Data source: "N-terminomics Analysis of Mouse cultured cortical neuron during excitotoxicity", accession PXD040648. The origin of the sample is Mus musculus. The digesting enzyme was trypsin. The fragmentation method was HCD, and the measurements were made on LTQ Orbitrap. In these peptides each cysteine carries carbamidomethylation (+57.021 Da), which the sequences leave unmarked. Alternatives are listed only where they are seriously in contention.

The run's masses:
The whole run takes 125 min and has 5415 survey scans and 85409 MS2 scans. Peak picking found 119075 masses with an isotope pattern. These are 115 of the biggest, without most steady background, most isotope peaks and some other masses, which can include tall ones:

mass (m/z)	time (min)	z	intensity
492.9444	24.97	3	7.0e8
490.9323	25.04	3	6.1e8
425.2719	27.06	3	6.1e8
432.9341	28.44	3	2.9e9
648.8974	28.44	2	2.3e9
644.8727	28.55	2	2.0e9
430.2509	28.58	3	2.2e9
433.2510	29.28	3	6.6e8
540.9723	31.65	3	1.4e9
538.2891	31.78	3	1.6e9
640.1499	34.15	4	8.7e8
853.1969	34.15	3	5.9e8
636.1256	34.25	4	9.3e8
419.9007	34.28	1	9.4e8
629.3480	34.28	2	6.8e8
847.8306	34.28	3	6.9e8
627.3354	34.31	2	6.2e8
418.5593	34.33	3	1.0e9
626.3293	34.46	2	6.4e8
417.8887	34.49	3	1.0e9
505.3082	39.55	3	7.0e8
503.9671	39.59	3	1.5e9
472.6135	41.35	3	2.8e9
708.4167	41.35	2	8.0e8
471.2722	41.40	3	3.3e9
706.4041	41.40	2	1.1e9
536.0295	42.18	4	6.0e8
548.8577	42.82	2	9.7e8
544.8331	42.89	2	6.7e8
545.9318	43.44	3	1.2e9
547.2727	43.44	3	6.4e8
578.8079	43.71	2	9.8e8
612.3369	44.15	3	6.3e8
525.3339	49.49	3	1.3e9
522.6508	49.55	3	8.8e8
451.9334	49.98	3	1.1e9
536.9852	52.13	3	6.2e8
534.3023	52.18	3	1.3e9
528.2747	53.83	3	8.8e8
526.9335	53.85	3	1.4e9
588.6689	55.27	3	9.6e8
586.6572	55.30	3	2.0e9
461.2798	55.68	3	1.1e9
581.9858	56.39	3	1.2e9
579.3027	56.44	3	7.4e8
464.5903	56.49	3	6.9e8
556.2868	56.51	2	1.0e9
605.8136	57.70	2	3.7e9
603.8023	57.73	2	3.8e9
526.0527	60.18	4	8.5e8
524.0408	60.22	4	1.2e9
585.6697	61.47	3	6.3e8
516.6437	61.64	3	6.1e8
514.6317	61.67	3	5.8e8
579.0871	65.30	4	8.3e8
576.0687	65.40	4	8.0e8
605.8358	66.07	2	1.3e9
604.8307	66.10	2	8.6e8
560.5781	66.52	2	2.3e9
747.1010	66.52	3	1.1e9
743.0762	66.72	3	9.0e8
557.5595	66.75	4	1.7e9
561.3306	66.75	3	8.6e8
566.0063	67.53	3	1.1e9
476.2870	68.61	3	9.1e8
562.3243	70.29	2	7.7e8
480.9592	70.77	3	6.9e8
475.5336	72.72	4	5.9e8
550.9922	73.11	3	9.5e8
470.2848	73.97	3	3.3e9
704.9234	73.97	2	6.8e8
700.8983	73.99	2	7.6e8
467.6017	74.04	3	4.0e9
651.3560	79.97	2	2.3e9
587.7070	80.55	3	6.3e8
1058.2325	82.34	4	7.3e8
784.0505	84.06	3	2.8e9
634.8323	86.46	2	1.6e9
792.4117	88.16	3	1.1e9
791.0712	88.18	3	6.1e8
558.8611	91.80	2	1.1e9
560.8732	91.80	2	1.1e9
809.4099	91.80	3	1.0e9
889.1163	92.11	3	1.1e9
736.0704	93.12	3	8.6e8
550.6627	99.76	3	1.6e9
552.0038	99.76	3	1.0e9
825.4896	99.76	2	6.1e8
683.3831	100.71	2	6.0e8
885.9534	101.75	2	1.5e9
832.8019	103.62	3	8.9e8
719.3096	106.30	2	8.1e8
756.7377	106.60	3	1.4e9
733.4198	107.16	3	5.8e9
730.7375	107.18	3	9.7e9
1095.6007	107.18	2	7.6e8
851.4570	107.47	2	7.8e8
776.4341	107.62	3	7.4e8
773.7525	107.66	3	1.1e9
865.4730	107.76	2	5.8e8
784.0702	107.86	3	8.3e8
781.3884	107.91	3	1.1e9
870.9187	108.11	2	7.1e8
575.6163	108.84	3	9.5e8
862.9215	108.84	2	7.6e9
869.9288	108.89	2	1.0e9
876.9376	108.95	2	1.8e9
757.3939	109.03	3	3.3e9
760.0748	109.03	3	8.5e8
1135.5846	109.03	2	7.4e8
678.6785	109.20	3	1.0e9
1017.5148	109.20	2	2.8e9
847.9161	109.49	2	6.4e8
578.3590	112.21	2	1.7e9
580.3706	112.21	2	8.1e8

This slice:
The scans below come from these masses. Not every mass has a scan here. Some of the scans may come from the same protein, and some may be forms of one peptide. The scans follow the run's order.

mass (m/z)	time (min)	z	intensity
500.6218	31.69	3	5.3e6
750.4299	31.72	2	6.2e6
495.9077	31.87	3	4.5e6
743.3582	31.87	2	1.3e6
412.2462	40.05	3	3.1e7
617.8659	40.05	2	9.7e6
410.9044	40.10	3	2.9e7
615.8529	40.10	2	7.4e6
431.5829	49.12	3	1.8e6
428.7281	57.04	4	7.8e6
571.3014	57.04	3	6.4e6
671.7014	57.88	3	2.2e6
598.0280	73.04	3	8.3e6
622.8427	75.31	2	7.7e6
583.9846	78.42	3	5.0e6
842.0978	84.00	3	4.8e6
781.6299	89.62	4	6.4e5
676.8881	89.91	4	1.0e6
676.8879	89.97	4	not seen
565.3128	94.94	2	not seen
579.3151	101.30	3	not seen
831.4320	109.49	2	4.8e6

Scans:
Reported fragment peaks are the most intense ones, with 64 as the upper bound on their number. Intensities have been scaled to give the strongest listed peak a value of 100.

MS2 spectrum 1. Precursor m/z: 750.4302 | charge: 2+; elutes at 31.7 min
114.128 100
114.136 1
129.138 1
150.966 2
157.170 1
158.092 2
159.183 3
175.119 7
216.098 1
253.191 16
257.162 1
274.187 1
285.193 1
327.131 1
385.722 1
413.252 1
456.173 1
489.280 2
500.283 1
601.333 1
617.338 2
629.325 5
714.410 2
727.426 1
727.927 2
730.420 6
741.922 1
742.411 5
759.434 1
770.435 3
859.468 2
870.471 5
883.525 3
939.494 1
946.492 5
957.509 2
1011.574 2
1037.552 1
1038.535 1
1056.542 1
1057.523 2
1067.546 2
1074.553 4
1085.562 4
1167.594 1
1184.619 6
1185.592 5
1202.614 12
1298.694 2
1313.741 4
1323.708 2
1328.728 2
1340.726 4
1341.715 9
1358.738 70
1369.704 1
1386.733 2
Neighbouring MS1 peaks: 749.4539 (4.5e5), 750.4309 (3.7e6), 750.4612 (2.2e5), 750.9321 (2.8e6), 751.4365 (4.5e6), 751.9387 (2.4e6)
Peaks accounted for:
* 175.119 = y1 +R
* 274.187 = y2 +V
* 489.280 = y4 +SQ
* 617.338 = y5 +Q
* 730.420 = y6 +L
* 859.468 = y7 +E
* 946.492 = y8 +S
* 1074.553 = y9 +Q
* 1202.614 = y10 +Q
* 1358.738 = y11 +K[Dimethyl]
* 770.435 = b6
* 385.722 = b6(2+)
* 883.525 = b7 +L
* 1011.574 = b8 +Q
* 158.092 = y1-17
* 257.162 = y2-17
* 1056.542 = y9-18
* 1057.523 = y9-17
* 1184.619 = y10-18
* 1185.592 = y10-17
* 1340.726 = y11-18
* 1341.715 = y11-17
* 114.128 = a1
* 741.922 = prec-17(2+)
* 216.098 = int(QS)
* 285.193 = int(K[Dimethyl]Q)
* 413.252 = int(K[Dimethyl]QQ)
* 500.283 = int(K[Dimethyl]QQS)
Best match: [Dimethyl]-LK[Dimethyl]QQSELQSQVR
Probability correct: 90%
Other possibilities: nothing close
Source protein: LIM and SH3 domain protein 1 (Lasp1, Q61792)

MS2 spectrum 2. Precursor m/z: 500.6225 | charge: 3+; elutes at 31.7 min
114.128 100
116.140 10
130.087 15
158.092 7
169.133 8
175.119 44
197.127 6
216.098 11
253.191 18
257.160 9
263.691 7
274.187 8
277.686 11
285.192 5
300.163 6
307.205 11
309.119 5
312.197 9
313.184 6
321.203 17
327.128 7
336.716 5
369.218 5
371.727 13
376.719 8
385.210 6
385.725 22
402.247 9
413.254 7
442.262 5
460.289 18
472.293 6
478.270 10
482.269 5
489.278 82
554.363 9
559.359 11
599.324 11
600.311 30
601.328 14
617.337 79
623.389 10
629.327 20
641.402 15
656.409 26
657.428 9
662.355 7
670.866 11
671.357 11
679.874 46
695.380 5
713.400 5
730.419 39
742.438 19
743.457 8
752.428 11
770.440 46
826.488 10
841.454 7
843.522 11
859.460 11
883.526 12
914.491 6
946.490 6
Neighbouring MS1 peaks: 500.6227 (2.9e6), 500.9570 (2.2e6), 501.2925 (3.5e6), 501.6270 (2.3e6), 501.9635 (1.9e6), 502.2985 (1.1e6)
The same neutral mass as scan 1, at another charge and at about the same time. Shared peaks include that scan's b7, y1, y2, y4, y5, y6, y7 and y8.
Peaks accounted for:
* 175.119 = y1 +R
* 274.187 = y2 +V
* 402.247 = y3 +Q
* 489.278 = y4 +S
* 617.337 = y5 +Q
* 730.419 = y6 +L
* 859.460 = y7 +E
* 946.490 = y8 +S
* 679.874 = y11(2+) +K[Dimethyl]QQ
* 554.363 = b4
* 277.686 = b4(2+)
* 641.402 = b5 +S
* 321.203 = b5(2+)
* 770.440 = b6 +E
* 385.725 = b6(2+)
* 883.526 = b7 +L
* 442.262 = b7(2+)
* 158.092 = y1-17
* 257.160 = y2-17
* 599.324 = y5-18
* 600.311 = y5-17
* 300.163 = y5-18(2+)
* 713.400 = y6-17
* 841.454 = y7-18
* 670.866 = y11-18(2+)
* 671.357 = y11-17(2+)
* 623.389 = b5-18
* 312.197 = b5-18(2+)
* 752.428 = b6-18
* 376.719 = b6-18(2+)
* 114.128 = a1
* 216.098 = int(QS)
* 285.192 = int(K[Dimethyl]Q)
* 413.254 = int(K[Dimethyl]QQ)
Best match: [Dimethyl]-LK[Dimethyl]QQSELQSQVR
Probability correct: 90%
Other possibilities: nothing close
Source protein: LIM and SH3 domain protein 1 (Lasp1, Q61792)

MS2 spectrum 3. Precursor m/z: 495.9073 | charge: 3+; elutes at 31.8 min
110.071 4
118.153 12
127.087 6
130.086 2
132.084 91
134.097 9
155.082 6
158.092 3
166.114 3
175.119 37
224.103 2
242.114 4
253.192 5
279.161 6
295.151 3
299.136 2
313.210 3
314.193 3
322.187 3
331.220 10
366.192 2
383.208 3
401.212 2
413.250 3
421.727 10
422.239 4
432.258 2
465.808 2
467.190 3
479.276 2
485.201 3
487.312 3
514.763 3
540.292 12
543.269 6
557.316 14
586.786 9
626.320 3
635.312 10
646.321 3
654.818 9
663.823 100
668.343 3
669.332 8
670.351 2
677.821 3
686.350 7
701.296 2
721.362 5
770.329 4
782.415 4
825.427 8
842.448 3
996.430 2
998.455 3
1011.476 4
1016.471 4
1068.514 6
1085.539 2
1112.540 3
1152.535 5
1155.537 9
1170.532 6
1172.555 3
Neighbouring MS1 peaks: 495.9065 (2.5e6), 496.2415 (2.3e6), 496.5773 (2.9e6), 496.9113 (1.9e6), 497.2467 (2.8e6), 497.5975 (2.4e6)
Peaks accounted for:
* 175.119 = y1 +R
* 331.220 = y2 +R
* 166.114 = y2(2+)
* 557.316 = y4 +PE
* 279.161 = y4(2+)
* 686.350 = y5 +E
* 842.448 = y7 +GV
* 421.727 = y7(2+)
* 514.763 = y9(2+) +GE
* 1085.539 = y10 +G
* 543.269 = y10(2+)
* 1172.555 = y11 +S
* 586.786 = y11(2+)
* 635.312 = y12(2+) +P
* 663.823 = y13(2+) +G
* 701.296 = b8
* 158.092 = y1-17
* 313.210 = y2-18
* 314.193 = y2-17
* 540.292 = y4-17
* 668.343 = y5-18
* 669.332 = y5-17
* 825.427 = y7-17
* 1011.476 = y9-17
* 1068.514 = y10-17
* 1155.537 = y11-17
* 654.818 = y13-18(2+)
* 132.084 = a1
* 127.087 = int(GP-28)
* 155.082 = int(GP)
* 224.103 = int(GPS-18)
* 242.114 = int(GPS)
* 299.136 = int(GPSG)
* 485.201 = int(PSGGEG)
Best match: [Dimethyl]-MGPSGGEGVEPERR
Probability correct: 90%
Other possibilities: nothing close
Source protein: LIM and SH3 domain protein 1 (Lasp1, Q61792)

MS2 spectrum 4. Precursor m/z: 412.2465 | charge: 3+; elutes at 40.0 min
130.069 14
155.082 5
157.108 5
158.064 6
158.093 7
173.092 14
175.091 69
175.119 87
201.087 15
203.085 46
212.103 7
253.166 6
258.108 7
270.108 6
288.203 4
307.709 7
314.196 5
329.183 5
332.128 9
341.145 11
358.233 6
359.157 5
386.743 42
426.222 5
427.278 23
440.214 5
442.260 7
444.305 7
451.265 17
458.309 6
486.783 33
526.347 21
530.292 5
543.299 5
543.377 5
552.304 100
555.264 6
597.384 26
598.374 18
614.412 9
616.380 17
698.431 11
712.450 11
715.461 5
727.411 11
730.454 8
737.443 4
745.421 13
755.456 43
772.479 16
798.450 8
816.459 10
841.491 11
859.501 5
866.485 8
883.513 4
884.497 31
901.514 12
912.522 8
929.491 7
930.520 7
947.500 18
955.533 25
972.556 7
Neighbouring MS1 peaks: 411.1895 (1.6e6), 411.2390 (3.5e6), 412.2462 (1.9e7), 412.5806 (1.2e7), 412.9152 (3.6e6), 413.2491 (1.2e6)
Peaks accounted for:
* 175.119 = y1 +R
* 444.305 = y3 +LR
* 543.377 = y4 +V
* 614.412 = y5 +A
* 307.709 = y5(2+)
* 715.461 = y6 +T
* 358.233 = y6(2+)
* 772.479 = y7 +G
* 386.743 = y7(2+)
* 901.514 = y8 +E
* 451.265 = y8(2+)
* 972.556 = y9 +A
* 486.783 = y9(2+)
* 552.304 = y10(2+) +M
* 157.108 = y1-18
* 158.093 = y1-17
* 314.196 = y2-17
* 427.278 = y3-17
* 526.347 = y4-17
* 597.384 = y5-17
* 698.431 = y6-17
* 755.456 = y7-17
* 883.513 = y8-18
* 884.497 = y8-17
* 442.260 = y8-18(2+)
* 955.533 = y9-17
* 543.299 = y10-18(2+)
* 155.082 = int(TA-18)
* 173.092 = int(TA)
* 175.091 = int(MA-28)
* 201.087 = int(AE)
* 203.085 = int(MA)
* 258.108 = int(AEG)
* 329.183 = int(GTAV)
* 332.128 = int(MAE)
* 359.157 = int(AEGT)
Best match: [Dimethyl:2H(4)]-VMAEGTAVLRR
Probability correct: 90%
Other possibilities: nothing close
Source protein: MOB-like protein phocein (Mob4, Q6PEB6)

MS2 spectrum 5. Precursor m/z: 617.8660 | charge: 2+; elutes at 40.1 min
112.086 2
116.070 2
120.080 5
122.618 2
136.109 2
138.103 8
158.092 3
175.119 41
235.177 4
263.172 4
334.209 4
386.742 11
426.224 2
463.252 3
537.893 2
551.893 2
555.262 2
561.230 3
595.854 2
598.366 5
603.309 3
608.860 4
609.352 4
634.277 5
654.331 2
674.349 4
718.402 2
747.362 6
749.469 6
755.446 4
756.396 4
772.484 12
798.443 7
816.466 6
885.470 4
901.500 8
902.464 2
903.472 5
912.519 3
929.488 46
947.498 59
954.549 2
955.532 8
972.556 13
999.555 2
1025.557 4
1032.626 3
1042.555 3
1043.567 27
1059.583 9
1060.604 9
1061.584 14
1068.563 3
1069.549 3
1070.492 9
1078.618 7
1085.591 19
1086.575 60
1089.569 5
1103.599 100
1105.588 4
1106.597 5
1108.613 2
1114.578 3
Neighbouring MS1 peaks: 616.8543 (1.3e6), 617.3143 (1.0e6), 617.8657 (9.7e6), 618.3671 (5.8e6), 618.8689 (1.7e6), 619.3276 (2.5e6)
The same neutral mass as scan 4, at another charge and at about the same time. Shared peaks include that scan's y1, y7, y7(2+) and y9.
Peaks accounted for:
* 175.119 = y1 +R
* 772.484 = y7
* 386.742 = y7(2+)
* 972.556 = y9 +AE
* 1103.599 = y10 +M
* 263.172 = b2 +[Dimethyl:2H(4)]-VM
* 334.209 = b3 +A
* 463.252 = b4 +E
* 1060.604 = b10
* 158.092 = y1-17
* 755.446 = y7-17
* 954.549 = y9-18
* 955.532 = y9-17
* 1085.591 = y10-18
* 1086.575 = y10-17
* 603.309 = b6-18
* 674.349 = b7-18
* 235.177 = a2
* 608.860 = prec-18(2+)
* 609.352 = prec-17(2+)
* 112.086 = immonium R-17
Best match: [Dimethyl:2H(4)]-VMAEGTAVLRR
Probability correct: 90%
Other possibilities: nothing close
Source protein: MOB-like protein phocein (Mob4, Q6PEB6)

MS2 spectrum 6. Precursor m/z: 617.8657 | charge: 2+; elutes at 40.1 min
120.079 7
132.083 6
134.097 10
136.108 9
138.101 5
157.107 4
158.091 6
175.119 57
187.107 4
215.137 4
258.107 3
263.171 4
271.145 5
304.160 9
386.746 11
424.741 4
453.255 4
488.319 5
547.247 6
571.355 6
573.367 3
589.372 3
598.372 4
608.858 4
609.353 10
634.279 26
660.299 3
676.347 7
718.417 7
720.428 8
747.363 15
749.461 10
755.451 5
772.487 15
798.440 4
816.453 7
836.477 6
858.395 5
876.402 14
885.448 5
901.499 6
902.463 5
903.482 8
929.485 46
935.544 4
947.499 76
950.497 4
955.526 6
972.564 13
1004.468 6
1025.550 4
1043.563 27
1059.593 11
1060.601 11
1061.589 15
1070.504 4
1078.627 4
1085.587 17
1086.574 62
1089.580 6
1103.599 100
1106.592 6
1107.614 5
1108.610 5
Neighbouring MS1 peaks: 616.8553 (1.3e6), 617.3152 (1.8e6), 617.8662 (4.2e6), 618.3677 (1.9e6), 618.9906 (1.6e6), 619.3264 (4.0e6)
Peaks accounted for:
* 175.119 = y1 +R
* 772.487 = y7
* 386.746 = y7(2+)
* 972.564 = y9 +AE
* 1103.599 = y10 +M
* 263.171 = b2 +[Dimethyl:2H(4)]-VM
* 1060.601 = b10
* 157.107 = y1-18
* 158.091 = y1-17
* 755.451 = y7-17
* 955.526 = y9-17
* 1085.587 = y10-18
* 1086.574 = y10-17
* 608.858 = prec-18(2+)
* 609.353 = prec-17(2+)
* 258.107 = int(AEG)
Best match: [Dimethyl:2H(4)]-VMAEGTAVLRR
Probability correct: 35%
Other possibilities: nothing close
Source protein: MOB-like protein phocein (Mob4, Q6PEB6), if the peptide is right

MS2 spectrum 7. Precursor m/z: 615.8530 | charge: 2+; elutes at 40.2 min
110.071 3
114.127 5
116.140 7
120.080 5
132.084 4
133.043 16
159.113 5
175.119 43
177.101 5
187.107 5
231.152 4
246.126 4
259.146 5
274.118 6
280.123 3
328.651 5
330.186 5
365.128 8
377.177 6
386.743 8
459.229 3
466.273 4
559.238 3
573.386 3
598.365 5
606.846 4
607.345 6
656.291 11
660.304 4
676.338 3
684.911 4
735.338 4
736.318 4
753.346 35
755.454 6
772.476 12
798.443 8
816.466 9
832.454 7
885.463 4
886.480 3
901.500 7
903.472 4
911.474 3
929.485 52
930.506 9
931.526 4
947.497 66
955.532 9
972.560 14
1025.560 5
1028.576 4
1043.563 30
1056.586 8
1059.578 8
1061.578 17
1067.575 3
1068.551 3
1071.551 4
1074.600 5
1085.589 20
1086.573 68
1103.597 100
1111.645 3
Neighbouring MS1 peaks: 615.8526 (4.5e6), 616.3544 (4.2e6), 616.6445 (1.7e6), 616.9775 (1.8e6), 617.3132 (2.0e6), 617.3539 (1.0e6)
Relative to scan 5, the neutral mass is about 4.03 Da lighter. The peaks in common include scan 5's y1, y7, y7(2+), y9 and y10. Shifted by that mass: scan 5's b2 to 259.146, b3 to 330.186, b4 to 459.229, b10 to 1056.586.
Peaks accounted for:
* 175.119 = y1 +R
* 772.476 = y7
* 386.743 = y7(2+)
* 972.560 = y9 +AE
* 1103.597 = y10 +M
* 259.146 = b2 +[Dimethyl]-VM
* 330.186 = b3 +A
* 459.229 = b4 +E
* 1056.586 = b10
* 755.454 = y7-17
* 955.532 = y9-17
* 1085.589 = y10-18
* 1086.573 = y10-17
* 231.152 = a2
* 606.846 = prec-18(2+)
* 607.345 = prec-17(2+)
Best match: [Dimethyl]-VMAEGTAVLRR
Probability correct: 90%
Other possibilities: nothing close
Source protein: MOB-like protein phocein (Mob4, Q6PEB6)

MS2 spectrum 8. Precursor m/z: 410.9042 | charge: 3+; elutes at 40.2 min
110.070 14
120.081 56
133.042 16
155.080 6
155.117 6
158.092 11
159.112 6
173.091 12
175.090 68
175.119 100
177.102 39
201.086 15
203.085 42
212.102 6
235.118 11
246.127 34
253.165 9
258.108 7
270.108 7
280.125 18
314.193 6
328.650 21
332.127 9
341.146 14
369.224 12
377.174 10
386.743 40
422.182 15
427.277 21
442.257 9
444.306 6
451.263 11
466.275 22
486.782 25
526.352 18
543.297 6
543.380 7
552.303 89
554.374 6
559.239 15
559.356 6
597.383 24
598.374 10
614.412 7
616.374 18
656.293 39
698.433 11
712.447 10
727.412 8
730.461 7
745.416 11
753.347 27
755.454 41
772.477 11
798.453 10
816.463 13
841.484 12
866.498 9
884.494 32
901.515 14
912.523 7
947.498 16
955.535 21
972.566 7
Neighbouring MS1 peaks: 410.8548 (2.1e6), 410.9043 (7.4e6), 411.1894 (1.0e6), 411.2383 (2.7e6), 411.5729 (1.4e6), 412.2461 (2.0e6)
Same neutral mass as scan 7, at another charge and at about the same time. The peaks in common include scan 7's y1, y7, y7(2+) and y9.
Peaks accounted for:
* 175.119 = y1 +R
* 444.306 = y3 +LR
* 614.412 = y5 +AV
* 772.477 = y7 +GT
* 386.743 = y7(2+)
* 901.515 = y8 +E
* 451.263 = y8(2+)
* 972.566 = y9 +A
* 486.782 = y9(2+)
* 552.303 = y10(2+) +M
* 158.092 = y1-17
* 314.193 = y2-17
* 427.277 = y3-17
* 526.352 = y4-17
* 597.383 = y5-17
* 698.433 = y6-17
* 755.454 = y7-17
* 884.494 = y8-17
* 442.257 = y8-18(2+)
* 955.535 = y9-17
* 543.297 = y10-18(2+)
* 155.080 = int(TA-18)
* 173.091 = int(TA)
* 175.090 = int(MA-28)
* 201.086 = int(AE)
* 203.085 = int(MA)
* 258.108 = int(AEG)
* 332.127 = int(MAE)
Best match: [Dimethyl]-VMAEGTAVLRR
Probability correct: 90%
Other possibilities: nothing close
Source protein: MOB-like protein phocein (Mob4, Q6PEB6)

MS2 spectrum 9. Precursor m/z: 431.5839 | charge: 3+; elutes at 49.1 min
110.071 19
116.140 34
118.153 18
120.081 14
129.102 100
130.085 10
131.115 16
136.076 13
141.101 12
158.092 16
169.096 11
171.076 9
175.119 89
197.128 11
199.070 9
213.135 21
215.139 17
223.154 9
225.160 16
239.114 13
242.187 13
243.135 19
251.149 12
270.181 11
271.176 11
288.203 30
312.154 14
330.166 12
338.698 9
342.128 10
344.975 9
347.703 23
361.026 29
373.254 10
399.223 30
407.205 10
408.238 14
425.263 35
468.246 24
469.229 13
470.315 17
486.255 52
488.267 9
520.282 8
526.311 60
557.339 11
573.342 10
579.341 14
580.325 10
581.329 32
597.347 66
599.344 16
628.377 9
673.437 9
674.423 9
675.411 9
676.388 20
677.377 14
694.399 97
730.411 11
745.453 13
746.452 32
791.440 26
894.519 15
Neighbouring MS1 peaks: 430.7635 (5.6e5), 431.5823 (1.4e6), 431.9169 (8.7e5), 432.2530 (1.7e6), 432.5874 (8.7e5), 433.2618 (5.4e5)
Peaks accounted for:
* 175.119 = y1 +R
* 288.203 = y2 +I
* 425.263 = y3 +H
* 213.135 = y3(2+)
* 526.311 = y4 +T
* 597.347 = y5 +A
* 694.399 = y6 +P
* 347.703 = y6(2+)
* 894.519 = y8 +SL
* 270.181 = b2 +[Dimethyl]-QL
* 399.223 = b3 +E
* 486.255 = b4 +S
* 599.344 = b5 +L
* 158.092 = y1-17
* 271.176 = y2-17
* 408.238 = y3-17
* 579.341 = y5-18
* 580.325 = y5-17
* 676.388 = y6-18
* 677.377 = y6-17
* 338.698 = y6-18(2+)
* 468.246 = b4-18
* 469.229 = b4-17
* 581.329 = b5-18
* 129.102 = a1
* 242.187 = a2
* 141.101 = int(PA-28)
* 169.096 = int(PA)
* 215.139 = int(LE-28)
* 223.154 = int(HI-28)
* 239.114 = int(TH)
* 243.135 = int(LE)
* 251.149 = int(HI)
* 312.154 = int(LES-18)
* 330.166 = int(LES)
* 407.205 = int(PATH)
* 110.071 = immonium H
Best match: [Dimethyl]-QLESLPATHIR
Probability correct: 90%
Other possibilities: nothing close
Source protein: Metastasis-associated protein MTA1 (Mta1, Q8K4B0)

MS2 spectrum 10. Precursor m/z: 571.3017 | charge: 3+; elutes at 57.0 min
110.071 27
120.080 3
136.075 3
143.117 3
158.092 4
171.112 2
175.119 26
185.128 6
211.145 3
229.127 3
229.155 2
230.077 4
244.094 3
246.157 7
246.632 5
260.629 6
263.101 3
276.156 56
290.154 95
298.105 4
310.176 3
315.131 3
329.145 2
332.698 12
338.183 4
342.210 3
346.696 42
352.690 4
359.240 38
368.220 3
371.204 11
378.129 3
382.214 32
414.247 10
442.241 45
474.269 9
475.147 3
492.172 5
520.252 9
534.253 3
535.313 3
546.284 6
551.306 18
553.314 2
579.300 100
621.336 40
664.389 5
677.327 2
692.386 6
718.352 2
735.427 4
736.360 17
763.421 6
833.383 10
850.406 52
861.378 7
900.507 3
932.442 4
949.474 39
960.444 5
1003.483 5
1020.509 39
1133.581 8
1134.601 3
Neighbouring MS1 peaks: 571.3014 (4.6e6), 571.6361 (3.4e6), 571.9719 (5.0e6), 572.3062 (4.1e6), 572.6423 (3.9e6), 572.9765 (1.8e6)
Peaks accounted for:
* 175.119 = y1 +R
* 246.157 = y2 +A
* 359.240 = y3 +L
* 474.269 = y4 +D
* 621.336 = y5 +F
* 736.360 = y6 +D
* 850.406 = y7 +N
* 949.474 = y8 +V
* 1020.509 = y9 +A
* 371.204 = b3 +R[Dimethyl]GE
* 442.241 = b4 +A
* 579.300 = b5 +H
* 290.154 = b5(2+)
* 692.386 = b6 +L
* 346.696 = b6(2+)
* 763.421 = b7 +A
* 382.214 = b7(2+)
* 546.284 = b10(2+) +VND
* 677.327 = b12(2+) +FD
* 158.092 = y1-17
* 229.127 = y2-17
* 342.210 = y3-17
* 718.352 = y6-18
* 833.383 = y7-17
* 932.442 = y8-17
* 1003.483 = y9-17
* 338.183 = b6-17(2+)
* 414.247 = a4
* 551.306 = a5
* 664.389 = a6
* 735.427 = a7
* 143.117 = int(AV-28)
* 171.112 = int(AV)
* 185.128 = int(LA)
* 230.077 = int(ND)
* 263.101 = int(DF)
* 329.145 = int(VND)
* 378.129 = int(DFD)
* 492.172 = int(NDFD)
* 110.071 = immonium H
* 120.080 = immonium F
Best match: R[Dimethyl]GEAHLAVNDFDLAR
Probability correct: 85%
Other possibilities: nothing close
Source protein: Peptidyl-prolyl cis-trans isomerase FKBP4 (Fkbp4, P30416)

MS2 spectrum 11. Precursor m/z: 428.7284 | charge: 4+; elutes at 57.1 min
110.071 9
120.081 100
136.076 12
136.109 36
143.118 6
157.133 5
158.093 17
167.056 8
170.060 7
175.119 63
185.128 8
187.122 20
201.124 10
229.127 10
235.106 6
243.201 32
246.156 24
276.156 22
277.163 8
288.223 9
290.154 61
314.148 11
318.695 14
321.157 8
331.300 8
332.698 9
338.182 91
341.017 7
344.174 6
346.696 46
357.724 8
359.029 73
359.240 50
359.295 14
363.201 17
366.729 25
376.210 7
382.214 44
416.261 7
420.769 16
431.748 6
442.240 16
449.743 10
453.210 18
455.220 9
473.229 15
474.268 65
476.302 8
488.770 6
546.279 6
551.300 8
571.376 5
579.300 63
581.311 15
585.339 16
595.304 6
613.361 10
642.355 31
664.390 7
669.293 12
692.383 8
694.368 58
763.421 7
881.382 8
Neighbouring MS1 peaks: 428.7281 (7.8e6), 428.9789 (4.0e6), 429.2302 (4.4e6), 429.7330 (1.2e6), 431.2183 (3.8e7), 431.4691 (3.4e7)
The same neutral mass as scan 10, in a different charge state and at about the same time. Shared peaks include scan 10's b6(2+), b7, b7(2+), b10(2+), y1, y2, y3 and y4.
Peaks accounted for:
* 175.119 = y1 +R
* 246.156 = y2 +A
* 359.240 = y3 +L
* 474.268 = y4 +D
* 442.240 = b4
* 579.300 = b5 +H
* 290.154 = b5(2+)
* 692.383 = b6 +L
* 346.696 = b6(2+)
* 763.421 = b7 +A
* 382.214 = b7(2+)
* 431.748 = b8(2+) +V
* 488.770 = b9(2+) +N
* 546.279 = b10(2+) +D
* 158.093 = y1-17
* 229.127 = y2-17
* 338.182 = b6-17(2+)
* 664.390 = a6
* 157.133 = int(LA-28)
* 185.128 = int(LA)
* 110.071 = immonium H
* 120.081 = immonium F
Best match: R[Dimethyl]GEAHLAVNDFDLAR
Probability correct: 85%
Other possibilities: nothing close
Source protein: Peptidyl-prolyl cis-trans isomerase FKBP4 (Fkbp4, P30416)

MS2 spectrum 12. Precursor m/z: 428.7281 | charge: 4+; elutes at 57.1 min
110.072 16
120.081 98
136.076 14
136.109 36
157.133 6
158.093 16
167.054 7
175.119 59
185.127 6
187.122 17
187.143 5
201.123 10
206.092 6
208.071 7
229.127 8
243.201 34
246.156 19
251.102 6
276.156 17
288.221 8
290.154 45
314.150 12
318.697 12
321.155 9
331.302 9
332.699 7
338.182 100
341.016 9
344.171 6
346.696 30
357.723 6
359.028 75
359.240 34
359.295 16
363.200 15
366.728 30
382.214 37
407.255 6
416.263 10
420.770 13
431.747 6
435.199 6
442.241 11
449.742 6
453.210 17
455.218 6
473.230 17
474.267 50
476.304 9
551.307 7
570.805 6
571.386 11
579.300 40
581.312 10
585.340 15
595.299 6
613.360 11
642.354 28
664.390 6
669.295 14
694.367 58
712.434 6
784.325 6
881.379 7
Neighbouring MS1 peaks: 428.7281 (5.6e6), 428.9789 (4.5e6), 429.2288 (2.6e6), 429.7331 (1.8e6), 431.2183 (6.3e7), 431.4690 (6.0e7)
Same neutral mass as scan 10, at another charge and at about the same time. The peaks in common include scan 10's b5, b5(2+), b6(2+), b7(2+), y1, y2, y3 and y4.
Peaks accounted for:
* 175.119 = y1 +R
* 246.156 = y2 +A
* 359.240 = y3 +L
* 474.267 = y4 +D
* 442.241 = b4
* 579.300 = b5 +H
* 290.154 = b5(2+)
* 346.696 = b6(2+) +L
* 382.214 = b7(2+) +A
* 431.747 = b8(2+) +V
* 158.093 = y1-17
* 229.127 = y2-17
* 338.182 = b6-17(2+)
* 551.307 = a5
* 157.133 = int(LA-28)
* 185.127 = int(LA)
* 110.072 = immonium H
* 120.081 = immonium F
Best match: R[Dimethyl]GEAHLAVNDFDLAR
Probability correct: 85%
Other possibilities: nothing close
Source protein: Peptidyl-prolyl cis-trans isomerase FKBP4 (Fkbp4, P30416)

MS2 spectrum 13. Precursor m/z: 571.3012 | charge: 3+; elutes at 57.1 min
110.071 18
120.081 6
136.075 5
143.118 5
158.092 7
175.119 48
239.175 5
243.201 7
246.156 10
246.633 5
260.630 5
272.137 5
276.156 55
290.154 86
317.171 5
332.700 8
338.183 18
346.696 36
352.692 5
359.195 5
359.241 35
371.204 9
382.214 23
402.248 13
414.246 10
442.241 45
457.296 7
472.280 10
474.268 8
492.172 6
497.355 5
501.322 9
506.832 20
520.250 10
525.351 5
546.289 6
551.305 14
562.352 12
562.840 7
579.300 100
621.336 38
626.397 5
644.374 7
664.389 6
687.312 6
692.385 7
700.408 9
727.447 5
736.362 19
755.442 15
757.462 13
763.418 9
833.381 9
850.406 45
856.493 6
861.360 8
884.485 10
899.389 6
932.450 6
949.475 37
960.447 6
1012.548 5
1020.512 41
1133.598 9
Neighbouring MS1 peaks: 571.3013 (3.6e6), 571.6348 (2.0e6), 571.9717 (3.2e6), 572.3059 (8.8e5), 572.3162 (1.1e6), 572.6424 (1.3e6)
Same precursor as scan 10 and at about the same time. Recurring here: scan 10's y2, y3, y4, y5, y6, y7, y8 and y9.
Peaks accounted for:
* 175.119 = y1 +R
* 246.156 = y2 +A
* 359.241 = y3 +L
* 474.268 = y4 +D
* 621.336 = y5 +F
* 736.362 = y6 +D
* 850.406 = y7 +N
* 949.475 = y8 +V
* 1020.512 = y9 +A
* 1133.598 = y10 +L
* 371.204 = b3 +R[Dimethyl]GE
* 442.241 = b4 +A
* 579.300 = b5 +H
* 290.154 = b5(2+)
* 692.385 = b6 +L
* 346.696 = b6(2+)
* 763.418 = b7 +A
* 382.214 = b7(2+)
* 546.289 = b10(2+) +VND
* 158.092 = y1-17
* 833.381 = y7-17
* 932.450 = y8-17
* 338.183 = b6-17(2+)
* 414.246 = a4
* 551.305 = a5
* 664.389 = a6
* 492.172 = int(NDFD)
* 110.071 = immonium H
* 120.081 = immonium F
Best match: R[Dimethyl]GEAHLAVNDFDLAR
Probability correct: 85%
Other possibilities: nothing close
Source protein: Peptidyl-prolyl cis-trans isomerase FKBP4 (Fkbp4, P30416)

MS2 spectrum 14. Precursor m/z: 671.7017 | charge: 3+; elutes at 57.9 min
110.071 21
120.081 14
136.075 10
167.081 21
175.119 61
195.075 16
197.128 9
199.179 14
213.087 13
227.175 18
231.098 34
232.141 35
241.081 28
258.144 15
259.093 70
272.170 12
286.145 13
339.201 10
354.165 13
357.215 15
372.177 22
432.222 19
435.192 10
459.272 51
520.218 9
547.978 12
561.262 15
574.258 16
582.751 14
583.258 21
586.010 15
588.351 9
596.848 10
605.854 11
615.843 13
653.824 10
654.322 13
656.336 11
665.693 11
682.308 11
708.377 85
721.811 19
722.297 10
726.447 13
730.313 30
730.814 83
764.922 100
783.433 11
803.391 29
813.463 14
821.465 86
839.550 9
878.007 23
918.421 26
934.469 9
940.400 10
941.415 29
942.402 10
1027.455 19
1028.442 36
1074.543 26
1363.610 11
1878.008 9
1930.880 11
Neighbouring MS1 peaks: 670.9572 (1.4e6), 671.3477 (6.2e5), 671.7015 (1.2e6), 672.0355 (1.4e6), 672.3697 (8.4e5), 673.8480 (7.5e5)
Peaks accounted for:
* 175.119 = y1 +R
* 232.141 = y2 +G
* 432.222 = y4 +AE
* 561.262 = y5 +E
* 803.391 = y7 +LE
* 918.421 = y8 +D
* 1074.543 = y9 +K[Dimethyl]
* 615.843 = y10(2+) +K[Dimethyl]
* 708.377 = y12(2+) +AN
* 764.922 = y13(2+) +L
* 821.465 = y14(2+) +L
* 547.978 = y14(3+)
* 878.007 = y15(2+) +I
* 259.093 = b2 +EE
* 372.177 = b3 +I
* 783.433 = b7
* 605.854 = b10(2+) +K[Dimethyl]K[Dimethyl]D
* 241.081 = b2-18
* 354.165 = b3-18
* 596.848 = b10-18(2+)
* 231.098 = a2
* 665.693 = prec-18(3+)
* 199.179 = int(IL-28)
* 227.175 = int(IL)
Best match: EEILLANK[Dimethyl]K[Dimethyl]DLEEAEGR
Probability correct: 90%
Other possibilities: nothing close
Source protein: Delta-1-pyrroline-5-carboxylate synthase (Aldh18a1, Q9Z110)

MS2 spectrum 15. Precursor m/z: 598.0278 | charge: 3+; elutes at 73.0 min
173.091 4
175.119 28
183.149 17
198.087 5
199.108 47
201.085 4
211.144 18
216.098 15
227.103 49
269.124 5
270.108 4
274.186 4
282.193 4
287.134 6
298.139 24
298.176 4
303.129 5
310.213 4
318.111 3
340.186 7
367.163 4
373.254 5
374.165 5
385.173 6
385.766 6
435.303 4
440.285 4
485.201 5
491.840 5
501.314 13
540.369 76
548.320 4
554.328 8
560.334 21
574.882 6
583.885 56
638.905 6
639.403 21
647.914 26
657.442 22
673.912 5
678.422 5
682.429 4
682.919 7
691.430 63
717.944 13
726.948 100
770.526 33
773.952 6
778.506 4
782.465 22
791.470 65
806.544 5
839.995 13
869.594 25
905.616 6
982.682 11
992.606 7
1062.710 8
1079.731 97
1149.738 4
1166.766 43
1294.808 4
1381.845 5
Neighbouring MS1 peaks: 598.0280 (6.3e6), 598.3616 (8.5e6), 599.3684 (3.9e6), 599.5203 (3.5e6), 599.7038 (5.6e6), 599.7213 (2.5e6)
Peaks accounted for:
* 175.119 = y1 +R
* 274.186 = y2 +V
* 373.254 = y3 +V
* 501.314 = y4 +Q
* 657.442 = y5 +K[Dimethyl]
* 770.526 = y6 +L
* 385.766 = y6(2+)
* 869.594 = y7 +V
* 435.303 = y7(2+)
* 982.682 = y8 +L
* 491.840 = y8(2+)
* 1079.731 = y9 +P
* 540.369 = y9(2+)
* 1166.766 = y10 +S
* 583.885 = y10(2+)
* 647.914 = y11(2+) +Q
* 1381.845 = y12 +S
* 691.430 = y12(2+)
* 726.948 = y13(2+) +A
* 791.470 = y14(2+) +E
* 839.995 = y15(2+) +P
* 560.334 = y15(3+)
* 211.144 = b2 +LP
* 340.186 = b3 +E
* 1062.710 = y9-17
* 1149.738 = y10-17
* 574.882 = y10-18(2+)
* 638.905 = y11-18(2+)
* 639.403 = y11-17(2+)
* 682.429 = y12-18(2+)
* 682.919 = y12-17(2+)
* 717.944 = y13-18(2+)
* 782.465 = y14-18(2+)
* 183.149 = a2
* 173.091 = int(EA-28)
* 198.087 = int(SQ-18)
* 199.108 = int(PE-28)
* 201.085 = int(EA)
* 216.098 = int(SQ)
* 227.103 = int(PE)
* 269.124 = int(ASQ-18)
* 287.134 = int(ASQ)
* 298.139 = int(PEA)
* 298.176 = int(SPL)
* 303.129 = int(SQS)
* 310.213 = int(PLV)
* 374.165 = int(ASQS)
* 385.173 = int(PEAS)
Best match: LPEASQSPLVLK[Dimethyl]QVVR
Probability correct: 90%
Other possibilities: nothing close
Source protein: Metastasis-associated protein MTA1 (Mta1, Q8K4B0)

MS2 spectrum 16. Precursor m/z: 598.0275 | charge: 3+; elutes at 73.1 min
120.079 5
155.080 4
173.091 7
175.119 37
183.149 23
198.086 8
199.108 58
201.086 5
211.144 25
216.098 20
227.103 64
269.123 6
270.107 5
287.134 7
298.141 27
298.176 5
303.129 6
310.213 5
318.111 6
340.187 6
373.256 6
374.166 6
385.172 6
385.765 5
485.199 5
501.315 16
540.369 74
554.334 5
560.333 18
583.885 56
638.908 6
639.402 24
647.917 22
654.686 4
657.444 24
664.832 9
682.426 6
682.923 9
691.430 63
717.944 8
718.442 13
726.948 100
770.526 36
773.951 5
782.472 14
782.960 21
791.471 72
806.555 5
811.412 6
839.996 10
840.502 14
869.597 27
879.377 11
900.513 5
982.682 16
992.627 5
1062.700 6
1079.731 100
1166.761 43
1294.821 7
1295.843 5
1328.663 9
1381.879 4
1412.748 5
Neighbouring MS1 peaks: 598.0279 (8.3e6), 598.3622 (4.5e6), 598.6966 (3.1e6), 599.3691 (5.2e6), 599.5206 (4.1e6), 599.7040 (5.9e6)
The same precursor as scan 15 and at about the same time. The peaks in common include scan 15's y10, y10(2+), y11(2+), y12(2+), y13(2+), y14(2+), y15(2+) and y15(3+).
Peaks accounted for:
* 175.119 = y1 +R
* 373.256 = y3 +VV
* 501.315 = y4 +Q
* 657.444 = y5 +K[Dimethyl]
* 770.526 = y6 +L
* 385.765 = y6(2+)
* 869.597 = y7 +V
* 982.682 = y8 +L
* 1079.731 = y9 +P
* 540.369 = y9(2+)
* 1166.761 = y10 +S
* 583.885 = y10(2+)
* 1294.821 = y11 +Q
* 647.917 = y11(2+)
* 691.430 = y12(2+) +S
* 726.948 = y13(2+) +A
* 791.471 = y14(2+) +E
* 839.996 = y15(2+) +P
* 560.333 = y15(3+)
* 211.144 = b2 +LP
* 340.187 = b3 +E
* 1062.700 = y9-17
* 638.908 = y11-18(2+)
* 639.402 = y11-17(2+)
* 682.426 = y12-18(2+)
* 682.923 = y12-17(2+)
* 717.944 = y13-18(2+)
* 718.442 = y13-17(2+)
* 782.472 = y14-18(2+)
* 782.960 = y14-17(2+)
* 183.149 = a2
* 173.091 = int(EA-28)
* 198.086 = int(SQ-18)
* 199.108 = int(PE-28)
* 201.086 = int(EA)
* 216.098 = int(SQ)
* 227.103 = int(PE)
* 269.123 = int(ASQ-18)
* 287.134 = int(ASQ)
* 298.141 = int(PEA)
* 298.176 = int(SPL)
* 303.129 = int(SQS)
* 310.213 = int(PLV)
* 374.166 = int(ASQS)
* 385.172 = int(PEAS)
* 840.502 = y15(2+) isotope
Best match: LPEASQSPLVLK[Dimethyl]QVVR
Probability correct: 90%
Other possibilities: nothing close
Source protein: Metastasis-associated protein MTA1 (Mta1, Q8K4B0)

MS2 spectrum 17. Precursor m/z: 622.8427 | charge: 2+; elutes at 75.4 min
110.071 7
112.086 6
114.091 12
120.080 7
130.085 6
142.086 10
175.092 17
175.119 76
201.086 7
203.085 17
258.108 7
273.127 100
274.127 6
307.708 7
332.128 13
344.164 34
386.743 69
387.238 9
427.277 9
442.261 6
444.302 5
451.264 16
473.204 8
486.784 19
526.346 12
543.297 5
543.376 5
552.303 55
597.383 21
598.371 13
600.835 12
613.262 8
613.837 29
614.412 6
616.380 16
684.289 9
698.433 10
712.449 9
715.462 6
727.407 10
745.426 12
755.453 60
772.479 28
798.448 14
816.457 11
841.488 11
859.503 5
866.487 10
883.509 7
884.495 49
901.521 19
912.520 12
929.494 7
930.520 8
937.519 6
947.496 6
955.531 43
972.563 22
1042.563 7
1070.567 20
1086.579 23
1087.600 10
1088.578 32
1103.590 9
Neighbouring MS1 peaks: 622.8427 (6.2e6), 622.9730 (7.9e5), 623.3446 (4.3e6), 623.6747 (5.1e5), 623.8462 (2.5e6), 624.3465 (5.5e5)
Relative to scan 4, this peptide measures about 9.95 Da heavier. The peaks in common include scan 4's y6, y7, y7(2+), y8, y8(2+), y9, y9(2+) and y10(2+).
Peaks accounted for:
* 175.119 = y1 +R
* 444.302 = y3 +LR
* 543.376 = y4 +V
* 614.412 = y5 +A
* 307.708 = y5(2+)
* 715.462 = y6 +T
* 772.479 = y7 +G
* 386.743 = y7(2+)
* 901.521 = y8 +E
* 451.264 = y8(2+)
* 972.563 = y9 +A
* 486.784 = y9(2+)
* 1103.590 = y10 +M
* 552.303 = y10(2+)
* 142.086 = b1 +[Acetyl]-V
* 273.127 = b2 +M
* 344.164 = b3 +A
* 473.204 = b4 +E
* 1070.567 = b10
* 427.277 = y3-17
* 526.346 = y4-17
* 597.383 = y5-17
* 698.433 = y6-17
* 755.453 = y7-17
* 883.509 = y8-18
* 884.495 = y8-17
* 442.261 = y8-18(2+)
* 955.531 = y9-17
* 1086.579 = y10-17
* 543.297 = y10-18(2+)
* 613.262 = b6-18
* 114.091 = a1
* 613.837 = prec-18(2+)
* 175.092 = int(MA-28)
* 201.086 = int(AE)
* 203.085 = int(MA)
* 258.108 = int(AEG)
* 332.128 = int(MAE)
* 112.086 = immonium R-17
Best match: [Acetyl]-VMAEGTAVLRR
Probability correct: 99%
Other possibilities: nothing close
Source protein: MOB-like protein phocein (Mob4, Q6PEB6)

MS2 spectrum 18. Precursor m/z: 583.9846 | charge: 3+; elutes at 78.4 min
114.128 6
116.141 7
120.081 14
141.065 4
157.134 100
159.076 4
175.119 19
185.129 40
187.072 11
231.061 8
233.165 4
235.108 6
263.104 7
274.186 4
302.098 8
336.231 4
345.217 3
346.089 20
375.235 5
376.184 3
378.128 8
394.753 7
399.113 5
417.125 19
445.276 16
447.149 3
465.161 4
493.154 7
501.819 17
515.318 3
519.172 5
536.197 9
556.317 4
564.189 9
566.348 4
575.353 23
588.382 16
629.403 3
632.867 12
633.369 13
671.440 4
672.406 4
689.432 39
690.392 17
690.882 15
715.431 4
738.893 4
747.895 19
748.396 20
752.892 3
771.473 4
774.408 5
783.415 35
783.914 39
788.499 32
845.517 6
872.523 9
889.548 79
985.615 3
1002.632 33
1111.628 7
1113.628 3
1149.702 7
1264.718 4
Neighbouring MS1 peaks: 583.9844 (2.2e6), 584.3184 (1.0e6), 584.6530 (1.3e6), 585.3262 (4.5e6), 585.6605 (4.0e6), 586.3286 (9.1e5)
Peaks accounted for:
* 175.119 = y1 +R
* 274.186 = y2 +V
* 375.235 = y3 +T
* 588.382 = y5 +GK[Dimethyl]
* 689.432 = y6 +T
* 345.217 = y6(2+)
* 788.499 = y7 +V
* 394.753 = y7(2+)
* 889.548 = y8 +T
* 445.276 = y8(2+)
* 1002.632 = y9 +L
* 501.819 = y9(2+)
* 1149.702 = y10 +F
* 575.353 = y10(2+)
* 1264.718 = y11 +D
* 632.867 = y11(2+)
* 747.895 = y13(2+) +DD
* 783.415 = y14(2+) +A
* 185.129 = b2 +AL
* 672.406 = y6-17
* 771.473 = y7-17
* 872.523 = y8-17
* 566.348 = y10-18(2+)
* 774.408 = y14-18(2+)
* 157.134 = a2
* 141.065 = int(TG-18)
* 159.076 = int(TG)
* 187.072 = int(AD)
* 231.061 = int(DD)
* 235.108 = int(DF-28)
* 263.104 = int(DF)
* 302.098 = int(ADD)
* 346.089 = int(DDD)
* 376.184 = int(DFL)
* 378.128 = int(DDF)
* 417.125 = int(ADDD)
* 493.154 = int(DDDF)
* 120.081 = immonium F
* 633.369 = y11(2+) isotope
* 748.396 = y13(2+) isotope
* 783.914 = y14(2+) isotope
Best match: ALADDDFLTVTGK[Dimethyl]TVR
Probability correct: 90%
Other possibilities: nothing close
Source protein: DNA replication licensing factor MCM4 (Mcm4, P49717)

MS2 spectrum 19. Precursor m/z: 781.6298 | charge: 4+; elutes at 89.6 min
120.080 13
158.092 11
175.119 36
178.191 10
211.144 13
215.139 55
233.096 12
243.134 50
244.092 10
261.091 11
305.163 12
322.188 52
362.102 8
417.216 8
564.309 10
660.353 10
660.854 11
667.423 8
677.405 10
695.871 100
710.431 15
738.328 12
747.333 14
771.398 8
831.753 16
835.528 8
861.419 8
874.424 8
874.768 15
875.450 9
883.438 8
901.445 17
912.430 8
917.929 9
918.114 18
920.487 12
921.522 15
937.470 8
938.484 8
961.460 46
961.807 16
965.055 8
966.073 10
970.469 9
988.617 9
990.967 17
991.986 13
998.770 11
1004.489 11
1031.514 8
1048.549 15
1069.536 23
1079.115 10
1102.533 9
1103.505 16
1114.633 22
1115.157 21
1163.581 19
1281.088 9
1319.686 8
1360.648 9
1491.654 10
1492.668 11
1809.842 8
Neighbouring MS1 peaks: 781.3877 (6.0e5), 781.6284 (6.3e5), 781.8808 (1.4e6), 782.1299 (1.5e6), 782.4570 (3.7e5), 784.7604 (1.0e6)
Peaks accounted for:
* 175.119 = y1 +R
* 322.188 = y2 +F
* 564.309 = y4 +LE
* 677.405 = y5 +L
* 920.487 = y7 +NE
* 1048.549 = y8 +Q
* 1163.581 = y9 +D
* 1319.686 = y10 +K[Dimethyl]
* 660.353 = y10(2+)
* 695.871 = y11(2+) +A
* 990.967 = y16(2+)
* 874.424 = y21(3+)
* 243.134 = b2 +LE
* 1102.533 = b18(2+)
* 158.092 = y1-17
* 305.163 = y2-17
* 1031.514 = y8-17
* 215.139 = a2
* 233.096 = int(EM-28)
* 244.092 = int(EN)
* 261.091 = int(EM)
* 120.080 = immonium F
* 660.854 = y10(2+) isotope
Best match: LEMEENQLK[Dimethyl]SEMQDAK[Dimethyl]DQNELLEFR
Probability correct: 80%
Other possibilities: nothing close
Source protein: Janus kinase and microtubule-interacting protein 1 (Jakmip1, Q8BVL9), if the peptide is right

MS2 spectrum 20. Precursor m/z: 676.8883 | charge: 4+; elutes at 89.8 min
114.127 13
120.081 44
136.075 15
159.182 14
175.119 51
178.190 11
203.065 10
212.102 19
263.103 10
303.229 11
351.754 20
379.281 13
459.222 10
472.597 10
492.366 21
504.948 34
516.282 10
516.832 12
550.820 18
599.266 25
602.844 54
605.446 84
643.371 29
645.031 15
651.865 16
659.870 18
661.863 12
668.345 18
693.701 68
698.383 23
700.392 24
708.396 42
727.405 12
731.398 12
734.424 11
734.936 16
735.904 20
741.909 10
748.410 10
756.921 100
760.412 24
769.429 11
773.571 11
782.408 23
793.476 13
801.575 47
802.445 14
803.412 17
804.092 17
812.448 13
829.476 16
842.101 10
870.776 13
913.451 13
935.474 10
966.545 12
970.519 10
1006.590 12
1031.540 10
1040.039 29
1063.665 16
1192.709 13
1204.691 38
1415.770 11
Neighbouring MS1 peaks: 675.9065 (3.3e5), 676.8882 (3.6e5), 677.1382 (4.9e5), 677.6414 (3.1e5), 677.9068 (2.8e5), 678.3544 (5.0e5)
Peaks accounted for:
* 175.119 = y1 +R
* 793.476 = y6
* 1006.590 = y8 +NV
* 1204.691 = y10 +PT
* 602.844 = y10(2+)
* 659.870 = y11(2+) +N
* 1415.770 = y12 +P
* 708.396 = y12(2+)
* 472.597 = y12(3+)
* 756.921 = y13(2+) +P
* 504.948 = y13(3+)
* 668.345 = y17(3+)
* 829.476 = y21(3+)
* 379.281 = b3 +[Dimethyl:2H(4)]-GEK[Dimethyl:2H(4)]
* 492.366 = b4 +I
* 605.446 = b5 +L
* 303.229 = b5(2+)
* 351.754 = b6(2+) +P
* 801.575 = b7 +V
* 1063.665 = b9 +FD
* 1192.709 = b10 +E
* 748.410 = y13-17(2+)
* 812.448 = y14-18(2+)
* 773.571 = a7
* 212.102 = int(PN)
* 263.103 = int(FD)
* 459.222 = int(PVFD)
* 120.081 = immonium F
Best match: [Dimethyl:2H(4)]-GEK[Dimethyl:2H(4)]ILPVFDEPPNPTNVEESLK[Dimethyl:2H(4)]R
Probability correct: 90%
Other possibilities: nothing close
Source protein: Tropomodulin-3 (Tmod3, Q9JHJ0)

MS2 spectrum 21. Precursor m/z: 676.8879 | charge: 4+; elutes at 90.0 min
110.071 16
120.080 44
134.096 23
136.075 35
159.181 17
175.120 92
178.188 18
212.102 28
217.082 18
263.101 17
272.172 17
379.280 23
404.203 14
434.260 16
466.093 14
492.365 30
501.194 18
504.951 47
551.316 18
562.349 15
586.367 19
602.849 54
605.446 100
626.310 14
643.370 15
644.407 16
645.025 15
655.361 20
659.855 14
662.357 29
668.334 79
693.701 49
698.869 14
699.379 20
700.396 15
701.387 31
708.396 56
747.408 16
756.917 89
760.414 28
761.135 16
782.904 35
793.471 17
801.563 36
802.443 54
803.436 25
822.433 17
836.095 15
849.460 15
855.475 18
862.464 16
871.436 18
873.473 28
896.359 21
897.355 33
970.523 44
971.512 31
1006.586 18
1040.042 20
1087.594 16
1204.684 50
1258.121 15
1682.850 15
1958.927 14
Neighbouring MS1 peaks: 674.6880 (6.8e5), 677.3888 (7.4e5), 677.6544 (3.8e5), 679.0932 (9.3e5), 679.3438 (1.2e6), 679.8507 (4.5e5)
The same precursor as scan 20 and at about the same time. Recurring here: that scan's y6, y8, y10, y10(2+), y11(2+), y12(2+), y13(2+) and y13(3+).
Peaks accounted for:
* 175.120 = y1 +R
* 793.471 = y6
* 1006.586 = y8 +NV
* 1204.684 = y10 +PT
* 602.849 = y10(2+)
* 659.855 = y11(2+) +N
* 708.396 = y12(2+) +P
* 756.917 = y13(2+) +P
* 504.951 = y13(3+)
* 379.280 = b3 +[Dimethyl:2H(4)]-GEK[Dimethyl:2H(4)]
* 492.365 = b4 +I
* 605.446 = b5 +L
* 801.563 = b7 +PV
* 699.379 = y12-18(2+)
* 120.080 = immonium F
Best match: [Dimethyl:2H(4)]-GEK[Dimethyl:2H(4)]ILPVFDEPPNPTNVEESLK[Dimethyl:2H(4)]R
Probability correct: 90%
Other possibilities: nothing close
Source protein: Tropomodulin-3 (Tmod3, Q9JHJ0)

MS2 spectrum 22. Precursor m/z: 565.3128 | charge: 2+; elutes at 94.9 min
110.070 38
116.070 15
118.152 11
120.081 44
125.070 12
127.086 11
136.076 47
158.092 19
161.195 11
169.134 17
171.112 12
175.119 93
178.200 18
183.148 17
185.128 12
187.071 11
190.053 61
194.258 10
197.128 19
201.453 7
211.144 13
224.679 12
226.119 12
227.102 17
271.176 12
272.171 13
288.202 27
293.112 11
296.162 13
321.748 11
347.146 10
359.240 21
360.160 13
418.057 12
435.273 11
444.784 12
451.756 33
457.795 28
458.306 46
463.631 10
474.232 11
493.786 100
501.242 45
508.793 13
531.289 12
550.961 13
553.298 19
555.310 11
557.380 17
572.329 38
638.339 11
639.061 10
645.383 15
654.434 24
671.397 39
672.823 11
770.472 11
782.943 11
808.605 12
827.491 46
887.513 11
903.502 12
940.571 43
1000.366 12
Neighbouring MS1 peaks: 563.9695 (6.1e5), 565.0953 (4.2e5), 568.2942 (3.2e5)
Peaks accounted for:
* 175.119 = y1 +R
* 288.202 = y2 +L
* 435.273 = y3 +F
* 572.329 = y4 +H
* 671.397 = y5 +V
* 770.472 = y6 +V
* 827.491 = y7 +G
* 940.571 = y8 +L
* 190.053 = b1 +[Acetyl]-M[Oxidation]
* 360.160 = b3 +LG
* 158.092 = y1-17
* 271.176 = y2-17
* 555.310 = y4-17
* 296.162 = b3-64
* 110.070 = immonium H
* 120.081 = immonium F
Best match: [Acetyl]-M[Oxidation]LGVVHFLR
Probability correct: 99%
Other possibilities: nothing close
Source protein: Rho guanine nucleotide exchange factor 4 (Arhgef4, E9PYK8)

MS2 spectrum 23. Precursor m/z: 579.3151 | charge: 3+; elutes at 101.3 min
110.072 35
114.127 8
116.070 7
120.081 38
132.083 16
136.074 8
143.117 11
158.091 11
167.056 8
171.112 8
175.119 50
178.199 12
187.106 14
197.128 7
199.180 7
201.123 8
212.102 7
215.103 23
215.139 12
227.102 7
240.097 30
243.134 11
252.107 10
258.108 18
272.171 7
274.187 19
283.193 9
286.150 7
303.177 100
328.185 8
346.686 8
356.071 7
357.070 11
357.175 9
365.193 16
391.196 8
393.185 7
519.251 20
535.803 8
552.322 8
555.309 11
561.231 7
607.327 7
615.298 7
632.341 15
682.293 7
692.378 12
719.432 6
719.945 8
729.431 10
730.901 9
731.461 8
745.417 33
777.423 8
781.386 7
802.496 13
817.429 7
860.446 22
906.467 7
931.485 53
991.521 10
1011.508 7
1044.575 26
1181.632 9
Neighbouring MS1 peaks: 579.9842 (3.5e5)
Peaks accounted for:
* 175.119 = y1 +R
* 303.177 = y2 +Q
* 519.251 = y4 +TD
* 632.341 = y5 +L
* 745.417 = y6 +L
* 860.446 = y7 +D
* 931.485 = y8 +A
* 1044.575 = y9 +L
* 1181.632 = y10 +H
* 215.103 = b2 +AE[Methyl]
* 328.185 = b3 +I
* 555.309 = b5 +IN
* 692.378 = b6 +H
* 346.686 = b6(2+)
* 991.521 = b9 +LAD
* 158.091 = y1-17
* 286.150 = y2-17
* 615.298 = y5-17
* 187.106 = a2
* 197.128 = int(LT-18)
* 215.139 = int(LT)
* 252.107 = int(NH)
* 365.193 = int(INH)
* 110.072 = immonium H
Best match: AE[Methyl]IINHLADLLTDQR
Probability correct: 90%
Other possibilities: nothing close
Source protein: Delta-1-pyrroline-5-carboxylate synthase (Aldh18a1, Q9Z110)

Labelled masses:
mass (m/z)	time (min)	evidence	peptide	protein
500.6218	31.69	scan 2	[Dimethyl]-LK[Dimethyl]QQSELQSQVR	Lasp1
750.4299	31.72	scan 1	[Dimethyl]-LK[Dimethyl]QQSELQSQVR	Lasp1
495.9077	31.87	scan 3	[Dimethyl]-MGPSGGEGVEPERR	Lasp1
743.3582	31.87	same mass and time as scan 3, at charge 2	[Dimethyl]-MGPSGGEGVEPERR	Lasp1
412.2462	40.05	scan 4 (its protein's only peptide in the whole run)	[Dimethyl:2H(4)]-VMAEGTAVLRR	Mob4 (rests on one peptide)
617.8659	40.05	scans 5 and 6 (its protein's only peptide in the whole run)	[Dimethyl:2H(4)]-VMAEGTAVLRR	Mob4 (rests on one peptide)
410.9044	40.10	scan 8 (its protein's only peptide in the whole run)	[Dimethyl]-VMAEGTAVLRR	Mob4 (rests on one peptide)
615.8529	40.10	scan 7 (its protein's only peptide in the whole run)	[Dimethyl]-VMAEGTAVLRR	Mob4 (rests on one peptide)
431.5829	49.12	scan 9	[Dimethyl]-QLESLPATHIR	Mta1
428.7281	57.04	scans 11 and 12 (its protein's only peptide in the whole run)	R[Dimethyl]GEAHLAVNDFDLAR	Fkbp4 (rests on one peptide)
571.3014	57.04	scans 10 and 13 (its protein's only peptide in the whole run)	R[Dimethyl]GEAHLAVNDFDLAR	Fkbp4 (rests on one peptide)
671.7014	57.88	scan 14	EEILLANK[Dimethyl]K[Dimethyl]DLEEAEGR	Aldh18a1
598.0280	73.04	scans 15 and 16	LPEASQSPLVLK[Dimethyl]QVVR	Mta1
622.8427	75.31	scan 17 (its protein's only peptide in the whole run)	[Acetyl]-VMAEGTAVLRR	Mob4 (rests on one peptide)
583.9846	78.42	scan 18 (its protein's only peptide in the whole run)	ALADDDFLTVTGK[Dimethyl]TVR	Mcm4 (rests on one peptide)
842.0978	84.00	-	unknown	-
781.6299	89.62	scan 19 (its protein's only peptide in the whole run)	LEMEENQLK[Dimethyl]SEMQDAK[Dimethyl]DQNELLEFR (uncertain)	Jakmip1, if the peptide is right (rests on one peptide)
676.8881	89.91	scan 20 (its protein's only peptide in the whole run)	[Dimethyl:2H(4)]-GEK[Dimethyl:2H(4)]ILPVFDEPPNPTNVEESLK[Dimethyl:2H(4)]R	Tmod3 (rests on one peptide)
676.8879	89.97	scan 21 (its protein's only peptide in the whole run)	[Dimethyl:2H(4)]-GEK[Dimethyl:2H(4)]ILPVFDEPPNPTNVEESLK[Dimethyl:2H(4)]R	Tmod3 (rests on one peptide)
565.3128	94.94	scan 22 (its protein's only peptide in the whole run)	[Acetyl]-M[Oxidation]LGVVHFLR	Arhgef4 (rests on one peptide)
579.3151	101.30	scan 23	AE[Methyl]IINHLADLLTDQR	Aldh18a1
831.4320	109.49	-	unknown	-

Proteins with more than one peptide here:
- Scans 1, 2 and 3: 2 peptides of LIM and SH3 domain protein 1 (Lasp1, Q61792). These scans cover residues 74-85 and 131-144 of its 263 residues.
- Scans 9, 15 and 16: 2 peptides of Metastasis-associated protein MTA1 (Mta1, Q8K4B0). These scans cover residues 113-123 and 516-531 of its 715 residues.
- Scans 14 and 23: 2 peptides of Delta-1-pyrroline-5-carboxylate synthase (Aldh18a1, Q9Z110). These scans cover residues 386-417 of its 795 residues.